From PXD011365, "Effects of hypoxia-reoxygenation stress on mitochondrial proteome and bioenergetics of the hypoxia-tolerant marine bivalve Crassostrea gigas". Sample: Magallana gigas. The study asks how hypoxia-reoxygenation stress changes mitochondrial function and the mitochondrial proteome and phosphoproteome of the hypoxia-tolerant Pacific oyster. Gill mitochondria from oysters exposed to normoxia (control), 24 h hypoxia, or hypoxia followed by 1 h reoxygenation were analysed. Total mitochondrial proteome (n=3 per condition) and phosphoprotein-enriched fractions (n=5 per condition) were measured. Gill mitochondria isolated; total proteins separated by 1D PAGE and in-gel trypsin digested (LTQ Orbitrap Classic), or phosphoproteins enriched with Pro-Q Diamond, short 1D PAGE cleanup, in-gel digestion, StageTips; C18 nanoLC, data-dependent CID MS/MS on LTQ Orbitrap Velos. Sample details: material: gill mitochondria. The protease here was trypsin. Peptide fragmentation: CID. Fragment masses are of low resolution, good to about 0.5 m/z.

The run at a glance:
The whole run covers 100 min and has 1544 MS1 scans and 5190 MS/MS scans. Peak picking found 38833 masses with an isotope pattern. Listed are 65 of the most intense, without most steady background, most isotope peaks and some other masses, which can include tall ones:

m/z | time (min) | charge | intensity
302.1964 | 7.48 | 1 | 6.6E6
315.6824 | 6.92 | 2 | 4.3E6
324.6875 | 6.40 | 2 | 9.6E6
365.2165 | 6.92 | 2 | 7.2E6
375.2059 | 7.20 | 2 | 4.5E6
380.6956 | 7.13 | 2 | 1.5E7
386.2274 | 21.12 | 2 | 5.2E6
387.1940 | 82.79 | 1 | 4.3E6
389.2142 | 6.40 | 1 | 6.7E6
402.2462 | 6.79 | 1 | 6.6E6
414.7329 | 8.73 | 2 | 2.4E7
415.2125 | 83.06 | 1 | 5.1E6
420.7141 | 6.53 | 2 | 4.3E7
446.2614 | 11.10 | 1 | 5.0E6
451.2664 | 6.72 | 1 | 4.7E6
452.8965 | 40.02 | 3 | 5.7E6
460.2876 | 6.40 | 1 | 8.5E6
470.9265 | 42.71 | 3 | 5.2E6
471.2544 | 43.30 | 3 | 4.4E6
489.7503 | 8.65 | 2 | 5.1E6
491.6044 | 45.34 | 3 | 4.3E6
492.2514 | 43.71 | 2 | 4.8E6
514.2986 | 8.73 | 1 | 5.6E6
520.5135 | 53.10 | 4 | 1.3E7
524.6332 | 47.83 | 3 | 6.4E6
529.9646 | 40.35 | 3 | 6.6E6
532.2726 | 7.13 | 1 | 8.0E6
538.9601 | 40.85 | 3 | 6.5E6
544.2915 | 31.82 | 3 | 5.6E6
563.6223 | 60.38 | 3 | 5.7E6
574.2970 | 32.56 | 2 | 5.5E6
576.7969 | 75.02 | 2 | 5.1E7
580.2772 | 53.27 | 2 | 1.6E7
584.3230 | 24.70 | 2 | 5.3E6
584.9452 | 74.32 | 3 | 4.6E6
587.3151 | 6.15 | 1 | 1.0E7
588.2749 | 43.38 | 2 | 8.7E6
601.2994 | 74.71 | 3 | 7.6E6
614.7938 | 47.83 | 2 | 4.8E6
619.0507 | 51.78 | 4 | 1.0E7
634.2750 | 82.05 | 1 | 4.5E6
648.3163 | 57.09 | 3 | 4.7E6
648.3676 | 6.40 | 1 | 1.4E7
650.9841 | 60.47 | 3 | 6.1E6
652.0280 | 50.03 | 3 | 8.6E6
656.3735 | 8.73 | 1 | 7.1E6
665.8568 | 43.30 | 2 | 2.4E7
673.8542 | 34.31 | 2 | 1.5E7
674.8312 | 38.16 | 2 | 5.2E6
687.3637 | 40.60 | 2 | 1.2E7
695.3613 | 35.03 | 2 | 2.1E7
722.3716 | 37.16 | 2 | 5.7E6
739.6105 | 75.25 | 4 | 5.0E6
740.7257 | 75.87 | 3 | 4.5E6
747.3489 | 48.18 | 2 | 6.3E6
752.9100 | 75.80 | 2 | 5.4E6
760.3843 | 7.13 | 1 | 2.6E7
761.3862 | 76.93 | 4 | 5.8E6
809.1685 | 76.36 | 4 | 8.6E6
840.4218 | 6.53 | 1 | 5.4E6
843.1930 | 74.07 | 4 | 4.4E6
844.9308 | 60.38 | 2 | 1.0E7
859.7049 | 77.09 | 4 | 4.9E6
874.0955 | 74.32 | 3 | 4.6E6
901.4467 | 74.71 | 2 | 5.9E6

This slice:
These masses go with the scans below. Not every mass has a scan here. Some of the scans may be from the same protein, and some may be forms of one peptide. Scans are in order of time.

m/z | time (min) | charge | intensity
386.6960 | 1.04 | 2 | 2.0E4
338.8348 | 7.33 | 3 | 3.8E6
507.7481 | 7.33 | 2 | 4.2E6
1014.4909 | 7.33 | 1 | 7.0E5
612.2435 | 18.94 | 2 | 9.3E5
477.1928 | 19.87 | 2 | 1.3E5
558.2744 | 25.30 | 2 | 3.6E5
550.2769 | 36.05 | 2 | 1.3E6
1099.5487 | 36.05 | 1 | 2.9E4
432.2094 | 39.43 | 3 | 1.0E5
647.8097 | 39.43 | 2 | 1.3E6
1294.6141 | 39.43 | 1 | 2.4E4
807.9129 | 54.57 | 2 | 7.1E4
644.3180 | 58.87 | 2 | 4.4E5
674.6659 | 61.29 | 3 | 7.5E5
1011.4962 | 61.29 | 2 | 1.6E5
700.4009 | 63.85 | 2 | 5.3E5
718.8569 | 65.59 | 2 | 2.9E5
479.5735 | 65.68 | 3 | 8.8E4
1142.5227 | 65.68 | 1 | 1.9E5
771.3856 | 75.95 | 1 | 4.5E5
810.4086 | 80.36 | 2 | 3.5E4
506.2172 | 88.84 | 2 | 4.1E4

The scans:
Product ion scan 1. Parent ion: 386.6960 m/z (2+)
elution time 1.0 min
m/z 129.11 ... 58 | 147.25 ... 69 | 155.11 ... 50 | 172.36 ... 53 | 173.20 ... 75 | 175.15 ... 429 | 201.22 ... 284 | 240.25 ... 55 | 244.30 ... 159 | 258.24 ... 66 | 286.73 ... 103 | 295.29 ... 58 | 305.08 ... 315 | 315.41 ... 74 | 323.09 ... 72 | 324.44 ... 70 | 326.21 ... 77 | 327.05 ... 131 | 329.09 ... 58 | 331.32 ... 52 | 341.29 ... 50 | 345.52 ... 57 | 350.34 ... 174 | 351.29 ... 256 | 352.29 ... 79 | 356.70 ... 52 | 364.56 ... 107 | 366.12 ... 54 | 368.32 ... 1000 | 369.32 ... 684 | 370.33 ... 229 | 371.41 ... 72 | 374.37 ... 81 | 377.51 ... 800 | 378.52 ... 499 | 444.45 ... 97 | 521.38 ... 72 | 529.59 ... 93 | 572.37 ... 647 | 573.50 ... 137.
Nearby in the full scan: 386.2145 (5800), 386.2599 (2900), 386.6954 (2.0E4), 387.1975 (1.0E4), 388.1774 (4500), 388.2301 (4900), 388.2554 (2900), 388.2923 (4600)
Top candidate: AEQEAPK
Probability correct: 98%
Alternatives: none
From: NAD(P) transhydrogenase, mitochondrial (CGI_10012611, K1QU53, Magallana gigas)
Marked peaks: 147.25 = y1 | 173.20 = a2 | 201.22 = b2 | 244.30 = y2 | 286.73 = y5^2 | 315.41 = y3 | 351.29 = y6^2 | 377.51 = p-H2O^2 | 444.45 = y4 | 529.59 = b5 | 572.37 = y5 | 573.50 = y5 isotope

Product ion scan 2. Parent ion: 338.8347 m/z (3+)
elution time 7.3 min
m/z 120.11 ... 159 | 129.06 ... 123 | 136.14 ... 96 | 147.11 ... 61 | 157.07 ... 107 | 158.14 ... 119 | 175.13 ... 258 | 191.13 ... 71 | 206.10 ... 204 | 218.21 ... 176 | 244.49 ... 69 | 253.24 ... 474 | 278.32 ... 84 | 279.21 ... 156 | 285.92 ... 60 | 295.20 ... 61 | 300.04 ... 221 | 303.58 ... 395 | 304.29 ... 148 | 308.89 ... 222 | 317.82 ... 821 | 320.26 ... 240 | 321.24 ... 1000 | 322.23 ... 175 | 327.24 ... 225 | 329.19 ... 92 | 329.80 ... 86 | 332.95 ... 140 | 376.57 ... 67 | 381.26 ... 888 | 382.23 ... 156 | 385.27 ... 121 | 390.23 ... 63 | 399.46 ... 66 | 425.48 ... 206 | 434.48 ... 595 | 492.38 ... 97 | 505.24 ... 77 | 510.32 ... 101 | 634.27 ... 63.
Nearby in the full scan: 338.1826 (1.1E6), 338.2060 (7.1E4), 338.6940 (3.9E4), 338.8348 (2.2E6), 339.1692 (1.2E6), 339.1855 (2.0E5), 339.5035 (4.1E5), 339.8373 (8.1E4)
Top candidate: FKNDEYAK
Probability correct: 98%
Alternatives: none
From: NAD(P) transhydrogenase, mitochondrial (CGI_10012611, K1QU53, Magallana gigas)
Marked peaks: 120.11 = immonium F | 129.06 = y1-H2O | 136.14 = immonium Y | 147.11 = y1 | 191.13 = y3^2 | 218.21 = y2 | 253.24 = b4^2 | 308.89 = b5-H2O^2 | 317.82 = b5^2 | 332.95 = p-H2O^3 | 381.26 = y3 | 382.23 = y3 isotope | 390.23 = b3 | 399.46 = b6^2 | 434.48 = y7^2 | 505.24 = b4 | 510.32 = y4 | 634.27 = b5

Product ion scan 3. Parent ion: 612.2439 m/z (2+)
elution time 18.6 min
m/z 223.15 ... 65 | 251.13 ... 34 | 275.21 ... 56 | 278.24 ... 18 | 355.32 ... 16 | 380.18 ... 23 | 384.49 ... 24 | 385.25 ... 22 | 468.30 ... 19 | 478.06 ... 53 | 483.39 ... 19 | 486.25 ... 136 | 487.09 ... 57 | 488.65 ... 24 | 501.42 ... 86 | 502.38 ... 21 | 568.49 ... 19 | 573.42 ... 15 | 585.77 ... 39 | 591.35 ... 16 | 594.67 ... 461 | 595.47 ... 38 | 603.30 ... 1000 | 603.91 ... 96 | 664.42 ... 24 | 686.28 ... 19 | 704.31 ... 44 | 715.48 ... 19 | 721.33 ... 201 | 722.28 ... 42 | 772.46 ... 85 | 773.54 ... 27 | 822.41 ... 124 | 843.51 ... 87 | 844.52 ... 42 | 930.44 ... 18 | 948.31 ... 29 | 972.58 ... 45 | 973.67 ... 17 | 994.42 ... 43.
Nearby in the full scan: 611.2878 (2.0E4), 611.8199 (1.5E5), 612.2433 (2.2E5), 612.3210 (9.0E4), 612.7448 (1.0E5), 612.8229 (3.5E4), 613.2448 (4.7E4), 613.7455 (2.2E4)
Top candidate: no peptide assigned

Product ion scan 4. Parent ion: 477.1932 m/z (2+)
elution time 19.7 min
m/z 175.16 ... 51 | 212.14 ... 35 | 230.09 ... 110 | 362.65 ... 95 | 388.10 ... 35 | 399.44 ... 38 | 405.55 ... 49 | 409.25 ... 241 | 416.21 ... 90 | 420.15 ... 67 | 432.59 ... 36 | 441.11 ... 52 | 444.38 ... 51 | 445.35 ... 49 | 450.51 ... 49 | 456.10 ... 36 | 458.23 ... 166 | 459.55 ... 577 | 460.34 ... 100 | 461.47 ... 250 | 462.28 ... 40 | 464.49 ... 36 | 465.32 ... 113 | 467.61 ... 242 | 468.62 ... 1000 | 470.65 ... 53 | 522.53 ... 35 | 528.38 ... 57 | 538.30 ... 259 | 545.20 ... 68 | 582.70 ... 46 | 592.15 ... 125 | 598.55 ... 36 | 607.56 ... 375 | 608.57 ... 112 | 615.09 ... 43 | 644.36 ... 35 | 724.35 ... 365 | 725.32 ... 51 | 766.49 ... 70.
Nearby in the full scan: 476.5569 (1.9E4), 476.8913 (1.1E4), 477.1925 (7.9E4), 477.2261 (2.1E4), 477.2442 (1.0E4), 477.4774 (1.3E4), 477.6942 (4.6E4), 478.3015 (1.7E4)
Top candidate: DNWESM[Oxidation]R
Probability correct: 99%
Alternatives: none
From: Integrin alpha second immunoglobulin-like domain-containing protein (A0A8W8M8W7, Magallana gigas)
Marked peaks: 175.16 = y1 | 212.14 = b2-H2O | 230.09 = b2 | 362.65 = y5^2 | 388.10 = a3 | 409.25 = y3 | 416.21 = b3 | 468.62 = p-H2O^2 | 538.30 = y4 | 545.20 = b4 | 724.35 = y5 | 725.32 = y5 isotope

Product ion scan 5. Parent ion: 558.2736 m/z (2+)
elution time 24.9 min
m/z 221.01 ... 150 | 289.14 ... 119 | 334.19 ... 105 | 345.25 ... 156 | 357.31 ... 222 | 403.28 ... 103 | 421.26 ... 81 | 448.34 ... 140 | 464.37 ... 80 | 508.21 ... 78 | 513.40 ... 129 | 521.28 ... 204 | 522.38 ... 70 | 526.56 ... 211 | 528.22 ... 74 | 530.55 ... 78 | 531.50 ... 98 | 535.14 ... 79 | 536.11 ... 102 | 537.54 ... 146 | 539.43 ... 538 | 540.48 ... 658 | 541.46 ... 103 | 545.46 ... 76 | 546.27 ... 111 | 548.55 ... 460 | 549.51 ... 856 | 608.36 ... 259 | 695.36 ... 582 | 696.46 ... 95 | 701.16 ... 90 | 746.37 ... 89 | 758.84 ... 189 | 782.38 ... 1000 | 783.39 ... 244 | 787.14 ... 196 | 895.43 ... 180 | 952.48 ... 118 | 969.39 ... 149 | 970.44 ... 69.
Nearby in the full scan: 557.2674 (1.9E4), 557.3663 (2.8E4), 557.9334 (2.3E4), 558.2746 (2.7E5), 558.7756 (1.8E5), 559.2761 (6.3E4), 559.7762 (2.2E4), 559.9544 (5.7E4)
Top candidate: YGLSSSGM[Oxidation]AVK
Probability correct: 99%
Alternatives: none
From: Integrin alpha second immunoglobulin-like domain-containing protein (A0A8W8M8W7, Magallana gigas)
Marked peaks: 221.01 = b2 | 334.19 = b3 | 403.28 = b4-H2O | 421.26 = b4 | 448.34 = y9^2 | 464.37 = y4 | 508.21 = b5 | 521.28 = y5 | 522.38 = y5 isotope | 549.51 = p-H2O^2 | 608.36 = y6 | 695.36 = y7 | 696.46 = y7 isotope | 782.38 = y8 | 783.39 = y8 isotope | 895.43 = y9 | 952.48 = y10 | 969.39 = b10 | 970.44 = b10 isotope

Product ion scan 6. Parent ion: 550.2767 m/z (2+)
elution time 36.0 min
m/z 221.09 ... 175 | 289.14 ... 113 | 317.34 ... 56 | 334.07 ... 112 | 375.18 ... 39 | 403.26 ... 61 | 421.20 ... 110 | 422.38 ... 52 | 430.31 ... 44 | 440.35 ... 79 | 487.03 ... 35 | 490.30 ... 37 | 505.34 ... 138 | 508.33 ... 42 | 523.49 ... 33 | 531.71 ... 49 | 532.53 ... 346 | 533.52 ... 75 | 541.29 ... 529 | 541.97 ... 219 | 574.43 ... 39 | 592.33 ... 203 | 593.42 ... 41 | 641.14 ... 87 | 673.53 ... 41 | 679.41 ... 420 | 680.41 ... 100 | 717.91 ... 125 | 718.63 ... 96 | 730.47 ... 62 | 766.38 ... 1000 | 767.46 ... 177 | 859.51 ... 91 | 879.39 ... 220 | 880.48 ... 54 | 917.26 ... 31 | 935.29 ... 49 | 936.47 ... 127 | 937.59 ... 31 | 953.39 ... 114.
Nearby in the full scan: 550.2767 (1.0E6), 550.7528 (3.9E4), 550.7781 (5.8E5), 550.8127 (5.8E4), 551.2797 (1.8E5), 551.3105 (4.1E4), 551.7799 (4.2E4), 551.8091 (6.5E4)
Relative to scan 5, this peptide measures about 15.99 Da lighter. Recurring here: that scan's b2, b3, b4 and b5. Shifted by that mass: scan 5's b10 to 953.39, y5 to 505.34, y6 to 592.33, y7 to 679.41, y8 to 766.38.
Top candidate: YGLSSSGMAVK
Probability correct: 99%
Alternatives: none
From: Integrin alpha second immunoglobulin-like domain-containing protein (A0A8W8M8W7, Magallana gigas)
Marked peaks: 221.09 = b2 | 317.34 = y3 | 334.07 = b3 | 403.26 = b4-H2O | 421.20 = b4 | 430.31 = y4-H2O | 440.35 = y9^2 | 490.30 = b5-H2O | 505.34 = y5 | 508.33 = b5 | 541.29 = p-H2O^2 | 574.43 = y6-H2O | 592.33 = y6 | 593.42 = y6 isotope | 679.41 = y7 | 680.41 = y7 isotope | 766.38 = y8 | 767.46 = y8 isotope | 879.39 = y9 | 880.48 = y9 isotope | 936.47 = y10 | 937.59 = y10 isotope | 953.39 = b10

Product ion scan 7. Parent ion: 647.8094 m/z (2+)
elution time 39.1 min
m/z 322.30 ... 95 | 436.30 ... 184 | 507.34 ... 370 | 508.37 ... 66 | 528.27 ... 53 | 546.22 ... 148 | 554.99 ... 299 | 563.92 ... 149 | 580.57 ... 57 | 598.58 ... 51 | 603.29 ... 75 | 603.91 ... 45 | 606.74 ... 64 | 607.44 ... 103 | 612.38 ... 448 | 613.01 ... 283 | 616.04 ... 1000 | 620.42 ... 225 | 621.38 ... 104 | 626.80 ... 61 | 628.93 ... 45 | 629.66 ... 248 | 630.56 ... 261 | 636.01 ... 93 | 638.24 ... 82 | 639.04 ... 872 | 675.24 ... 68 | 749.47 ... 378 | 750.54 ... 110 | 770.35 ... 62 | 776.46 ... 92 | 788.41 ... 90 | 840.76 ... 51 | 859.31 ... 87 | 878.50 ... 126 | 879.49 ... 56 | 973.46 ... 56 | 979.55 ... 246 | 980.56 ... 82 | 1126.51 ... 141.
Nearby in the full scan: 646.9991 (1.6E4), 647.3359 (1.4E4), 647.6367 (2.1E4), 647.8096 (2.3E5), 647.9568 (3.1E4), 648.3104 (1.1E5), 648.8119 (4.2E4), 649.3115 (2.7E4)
Top candidate: APM[Oxidation]TEEIANFR
Probability correct: 99%
Alternatives: none
From: NAD(P) transhydrogenase, mitochondrial (CGI_10012611, K1QU53, Magallana gigas)
Marked peaks: 322.30 = y2 | 436.30 = y3 | 507.34 = y4 | 508.37 = y4 isotope | 528.27 = b5-H2O | 546.22 = b5 | 554.99 = y9-H2O^2 | 563.92 = y9^2 | 612.38 = y10^2 | 620.42 = y5 | 621.38 = y5 isotope | 639.04 = p-H2O^2 | 675.24 = b6 | 749.47 = y6 | 750.54 = y6 isotope | 770.35 = b7-H2O | 788.41 = b7 | 859.31 = b8 | 878.50 = y7 | 879.49 = y7 isotope | 973.46 = b9 | 979.55 = y8 | 980.56 = y8 isotope | 1126.51 = y9

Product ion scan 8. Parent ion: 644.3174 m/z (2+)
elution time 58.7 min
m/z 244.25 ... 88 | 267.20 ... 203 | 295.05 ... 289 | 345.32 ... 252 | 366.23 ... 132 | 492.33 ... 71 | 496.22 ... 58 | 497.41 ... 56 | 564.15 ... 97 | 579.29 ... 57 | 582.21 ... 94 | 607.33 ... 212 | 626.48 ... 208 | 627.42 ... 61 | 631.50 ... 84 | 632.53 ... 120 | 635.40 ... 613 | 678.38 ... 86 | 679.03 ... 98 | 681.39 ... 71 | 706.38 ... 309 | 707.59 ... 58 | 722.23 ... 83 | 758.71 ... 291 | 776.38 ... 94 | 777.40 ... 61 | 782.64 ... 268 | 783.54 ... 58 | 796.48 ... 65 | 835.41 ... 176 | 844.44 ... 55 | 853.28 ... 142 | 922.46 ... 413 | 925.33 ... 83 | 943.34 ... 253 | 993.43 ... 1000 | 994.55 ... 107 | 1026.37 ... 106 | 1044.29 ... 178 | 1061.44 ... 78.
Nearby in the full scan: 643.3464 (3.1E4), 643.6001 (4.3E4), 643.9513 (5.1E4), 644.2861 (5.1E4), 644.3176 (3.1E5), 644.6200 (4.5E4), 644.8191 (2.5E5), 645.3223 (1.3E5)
Top candidate: FFASQ[Deamidated]VDFTPK
Probability correct: 99%
Alternatives: none
From: Integrin alpha second immunoglobulin-like domain-containing protein (A0A8W8M8W7, Magallana gigas)
Marked peaks: 244.25 = y2 | 267.20 = a2 | 295.05 = b2 | 345.32 = y3 | 366.23 = b3 | 492.33 = y4 | 564.15 = b5-H2O | 582.21 = b5 | 607.33 = y5 | 635.40 = p-H2O^2 | 681.39 = b6 | 706.38 = y6 | 796.48 = b7 | 835.41 = y7 | 922.46 = y8 | 925.33 = b8-H2O | 943.34 = b8 | 993.43 = y9 | 994.55 = y9 isotope | 1026.37 = b9-H2O | 1044.29 = b9

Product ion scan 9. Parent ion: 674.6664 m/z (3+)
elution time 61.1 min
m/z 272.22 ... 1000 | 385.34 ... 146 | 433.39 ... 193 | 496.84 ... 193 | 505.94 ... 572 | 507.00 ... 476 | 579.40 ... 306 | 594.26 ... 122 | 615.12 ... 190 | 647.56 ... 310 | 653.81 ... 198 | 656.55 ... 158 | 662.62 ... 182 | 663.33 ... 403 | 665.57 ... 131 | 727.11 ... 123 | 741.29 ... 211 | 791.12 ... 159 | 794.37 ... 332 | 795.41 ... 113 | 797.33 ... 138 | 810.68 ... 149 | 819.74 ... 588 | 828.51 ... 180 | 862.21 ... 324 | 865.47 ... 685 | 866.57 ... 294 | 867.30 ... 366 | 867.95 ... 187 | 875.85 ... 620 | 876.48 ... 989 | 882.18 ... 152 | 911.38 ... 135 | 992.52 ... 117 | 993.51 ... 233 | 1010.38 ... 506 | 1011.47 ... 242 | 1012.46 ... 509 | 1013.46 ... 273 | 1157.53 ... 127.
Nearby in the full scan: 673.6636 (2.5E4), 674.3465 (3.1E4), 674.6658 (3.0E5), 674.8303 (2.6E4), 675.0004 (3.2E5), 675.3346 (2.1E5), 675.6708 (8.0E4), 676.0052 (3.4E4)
Top candidate: QLAEQNLNVFAM[Oxidation]DM[Oxidation]IPR
Probability correct: 99%
Alternatives: none
From: NAD(P) transhydrogenase, mitochondrial (CGI_10012611, K1QU53, Magallana gigas)
Marked peaks: 272.22 = y2 | 385.34 = y3 | 433.39 = y7^2 | 496.84 = b9-H2O^2 | 505.94 = b9^2 | 579.40 = b10^2 | 615.12 = b11^2 | 727.11 = y12^2 | 791.12 = y13^2 | 794.37 = y6 | 795.41 = y6 isotope | 797.33 = b7 | 810.68 = b14-H2O^2 | 819.74 = b14^2 | 865.47 = y7 | 866.57 = y7 isotope | 875.85 = b15^2 | 882.18 = y15-H2O^2 | 911.38 = b8 | 992.52 = b9-H2O | 993.51 = b9-NH3 | 1012.46 = y8 | 1013.46 = y8 isotope | 1157.53 = b10

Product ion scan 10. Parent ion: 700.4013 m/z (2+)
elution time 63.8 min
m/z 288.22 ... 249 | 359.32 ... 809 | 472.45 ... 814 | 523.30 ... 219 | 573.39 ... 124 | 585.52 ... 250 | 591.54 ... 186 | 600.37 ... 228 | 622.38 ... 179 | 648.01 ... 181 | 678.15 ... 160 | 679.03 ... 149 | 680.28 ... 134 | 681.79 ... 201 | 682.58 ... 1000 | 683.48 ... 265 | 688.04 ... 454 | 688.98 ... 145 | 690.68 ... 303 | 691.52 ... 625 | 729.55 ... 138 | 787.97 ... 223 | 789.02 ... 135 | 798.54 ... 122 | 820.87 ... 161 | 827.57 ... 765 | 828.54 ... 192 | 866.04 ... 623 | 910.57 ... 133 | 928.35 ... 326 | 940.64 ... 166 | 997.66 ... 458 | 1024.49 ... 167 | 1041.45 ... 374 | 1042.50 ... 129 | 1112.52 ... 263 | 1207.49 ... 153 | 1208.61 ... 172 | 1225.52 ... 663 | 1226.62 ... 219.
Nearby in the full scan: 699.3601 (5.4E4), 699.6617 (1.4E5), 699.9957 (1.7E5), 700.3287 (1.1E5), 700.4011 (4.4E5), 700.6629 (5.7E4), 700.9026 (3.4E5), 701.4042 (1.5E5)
Top candidate: no confident match

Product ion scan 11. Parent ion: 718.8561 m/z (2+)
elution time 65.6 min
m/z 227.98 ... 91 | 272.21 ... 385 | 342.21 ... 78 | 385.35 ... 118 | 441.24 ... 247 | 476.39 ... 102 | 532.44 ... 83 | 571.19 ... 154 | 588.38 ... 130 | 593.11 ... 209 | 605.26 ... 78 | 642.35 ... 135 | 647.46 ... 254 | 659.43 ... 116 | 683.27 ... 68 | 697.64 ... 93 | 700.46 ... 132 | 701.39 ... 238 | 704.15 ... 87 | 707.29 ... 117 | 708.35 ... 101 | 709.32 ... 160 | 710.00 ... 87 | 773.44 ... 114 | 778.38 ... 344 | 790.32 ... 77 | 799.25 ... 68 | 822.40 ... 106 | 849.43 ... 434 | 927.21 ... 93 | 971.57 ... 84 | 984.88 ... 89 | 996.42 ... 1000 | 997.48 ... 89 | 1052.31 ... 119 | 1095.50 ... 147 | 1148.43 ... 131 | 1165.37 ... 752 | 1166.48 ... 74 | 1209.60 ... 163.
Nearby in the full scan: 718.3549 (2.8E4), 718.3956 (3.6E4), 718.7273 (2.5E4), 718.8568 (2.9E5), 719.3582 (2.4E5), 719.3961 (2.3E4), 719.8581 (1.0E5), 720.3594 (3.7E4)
Top candidate: NLNVFAMDM[Oxidation]IPR
Probability correct: 99%
Alternatives: none
From: NAD(P) transhydrogenase, mitochondrial (CGI_10012611, K1QU53, Magallana gigas)
Marked peaks: 227.98 = b2 | 272.21 = y2 | 342.21 = b3 | 385.35 = y3 | 441.24 = b4 | 532.44 = y4 | 571.19 = b5-NH3 | 588.38 = b5 | 605.26 = y10^2 | 642.35 = b6-NH3 | 647.46 = y5 | 659.43 = b6 | 710.00 = p-H2O^2 | 773.44 = b7-NH3 | 778.38 = y6 | 790.32 = b7 | 849.43 = y7 | 996.42 = y8 | 997.48 = y8 isotope | 1052.31 = b9 | 1095.50 = y9 | 1148.43 = b10-NH3 | 1165.37 = b10 | 1166.48 = b10 isotope | 1209.60 = y10

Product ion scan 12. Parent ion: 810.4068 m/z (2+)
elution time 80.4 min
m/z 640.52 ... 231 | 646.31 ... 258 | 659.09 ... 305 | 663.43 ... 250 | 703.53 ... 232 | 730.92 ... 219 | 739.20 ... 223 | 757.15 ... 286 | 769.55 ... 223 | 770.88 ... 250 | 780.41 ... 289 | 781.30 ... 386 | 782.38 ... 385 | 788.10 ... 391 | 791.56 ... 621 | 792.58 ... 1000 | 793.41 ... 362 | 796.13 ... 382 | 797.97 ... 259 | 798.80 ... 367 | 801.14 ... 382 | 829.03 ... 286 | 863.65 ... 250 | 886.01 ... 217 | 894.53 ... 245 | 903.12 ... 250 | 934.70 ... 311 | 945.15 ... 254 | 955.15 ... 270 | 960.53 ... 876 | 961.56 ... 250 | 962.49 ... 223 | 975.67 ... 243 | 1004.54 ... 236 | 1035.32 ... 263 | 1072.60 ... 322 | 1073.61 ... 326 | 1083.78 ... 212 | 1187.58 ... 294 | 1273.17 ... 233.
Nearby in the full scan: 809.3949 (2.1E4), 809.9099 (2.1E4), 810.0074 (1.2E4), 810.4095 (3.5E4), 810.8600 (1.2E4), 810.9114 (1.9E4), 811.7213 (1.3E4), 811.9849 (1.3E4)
Top candidate: GFNINIEENAGLEAK picked at isotope +1
Probability correct: 40%
Alternatives: none
From: NAD(P) transhydrogenase, mitochondrial (CGI_10012611, K1QU53, Magallana gigas), if the peptide is right
Marked peaks: 781.30 = y14^2 | 801.14 = p-H2O^2 | 960.53 = y9 | 961.56 = y9 isotope | 1073.61 = y10 | 1187.58 = y11

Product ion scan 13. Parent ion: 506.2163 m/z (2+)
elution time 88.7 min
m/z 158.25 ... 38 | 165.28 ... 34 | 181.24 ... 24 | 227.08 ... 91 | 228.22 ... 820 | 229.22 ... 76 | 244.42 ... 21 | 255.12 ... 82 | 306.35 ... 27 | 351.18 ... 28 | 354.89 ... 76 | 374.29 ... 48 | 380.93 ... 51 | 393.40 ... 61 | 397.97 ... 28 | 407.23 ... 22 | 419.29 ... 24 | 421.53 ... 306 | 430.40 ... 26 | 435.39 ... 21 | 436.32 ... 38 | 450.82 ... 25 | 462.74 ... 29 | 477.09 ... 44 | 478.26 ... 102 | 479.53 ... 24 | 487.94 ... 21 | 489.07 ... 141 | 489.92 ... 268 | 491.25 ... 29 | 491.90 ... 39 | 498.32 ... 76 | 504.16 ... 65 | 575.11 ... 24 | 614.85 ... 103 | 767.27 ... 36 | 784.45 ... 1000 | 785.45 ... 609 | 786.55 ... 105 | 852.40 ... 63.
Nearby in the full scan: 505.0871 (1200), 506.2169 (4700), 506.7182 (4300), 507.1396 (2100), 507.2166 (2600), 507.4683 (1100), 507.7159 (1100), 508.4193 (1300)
Top candidate: unidentified

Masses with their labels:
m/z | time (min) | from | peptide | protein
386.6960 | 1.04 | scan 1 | AEQEAPK | NAD(P) transhydrogenase, mitochondrial (K1QU53)
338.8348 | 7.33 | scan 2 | FKNDEYAK | NAD(P) transhydrogenase, mitochondrial (K1QU53)
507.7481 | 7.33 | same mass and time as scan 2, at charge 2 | FKNDEYAK | NAD(P) transhydrogenase, mitochondrial (K1QU53)
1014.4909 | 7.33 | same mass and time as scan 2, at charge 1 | FKNDEYAK | NAD(P) transhydrogenase, mitochondrial (K1QU53)
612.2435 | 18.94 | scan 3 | unknown | -
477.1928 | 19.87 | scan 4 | DNWESM[Oxidation]R | Integrin alpha second immunoglobulin-like domain-containing protein (A0A8W8M8W7)
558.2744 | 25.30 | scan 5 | YGLSSSGM[Oxidation]AVK | Integrin alpha second immunoglobulin-like domain-containing protein (A0A8W8M8W7)
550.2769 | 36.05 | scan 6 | YGLSSSGMAVK | Integrin alpha second immunoglobulin-like domain-containing protein (A0A8W8M8W7)
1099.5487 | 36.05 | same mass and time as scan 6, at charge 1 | YGLSSSGMAVK | Integrin alpha second immunoglobulin-like domain-containing protein (A0A8W8M8W7)
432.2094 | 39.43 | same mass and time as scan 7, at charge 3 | APM[Oxidation]TEEIANFR | NAD(P) transhydrogenase, mitochondrial (K1QU53)
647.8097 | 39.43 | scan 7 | APM[Oxidation]TEEIANFR | NAD(P) transhydrogenase, mitochondrial (K1QU53)
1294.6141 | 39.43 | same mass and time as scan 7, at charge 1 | APM[Oxidation]TEEIANFR | NAD(P) transhydrogenase, mitochondrial (K1QU53)
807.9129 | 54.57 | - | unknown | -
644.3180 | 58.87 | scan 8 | FFASQ[Deamidated]VDFTPK | Integrin alpha second immunoglobulin-like domain-containing protein (A0A8W8M8W7)
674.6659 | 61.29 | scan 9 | QLAEQNLNVFAM[Oxidation]DM[Oxidation]IPR | NAD(P) transhydrogenase, mitochondrial (K1QU53)
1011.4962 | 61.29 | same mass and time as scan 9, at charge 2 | QLAEQNLNVFAM[Oxidation]DM[Oxidation]IPR | NAD(P) transhydrogenase, mitochondrial (K1QU53)
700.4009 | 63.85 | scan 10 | unknown | -
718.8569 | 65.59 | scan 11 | NLNVFAMDM[Oxidation]IPR | NAD(P) transhydrogenase, mitochondrial (K1QU53)
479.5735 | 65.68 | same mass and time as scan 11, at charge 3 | NLNVFAMDM[Oxidation]IPR | NAD(P) transhydrogenase, mitochondrial (K1QU53)
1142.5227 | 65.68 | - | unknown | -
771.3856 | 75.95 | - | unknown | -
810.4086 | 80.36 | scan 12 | GFNINIEENAGLEAK picked at isotope +1 (only a guess) | NAD(P) transhydrogenase, mitochondrial (K1QU53), if the peptide is right
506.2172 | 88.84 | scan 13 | unknown | -

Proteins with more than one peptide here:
- Scans 1, 2, 7, 9 and 11: 5 peptides of NAD(P) transhydrogenase, mitochondrial (CGI_10012611, K1QU53, Magallana gigas). These scans cover residues 40-46, 97-104, 126-136 and 156-172 of its 1269 residues. Scan 12 may belong here too.
- Scans 4, 5, 6 and 8: 3 peptides of Integrin alpha second immunoglobulin-like domain-containing protein (A0A8W8M8W7, Magallana gigas). These scans cover residues 180-190, 409-419 and 567-573 of its 1121 residues.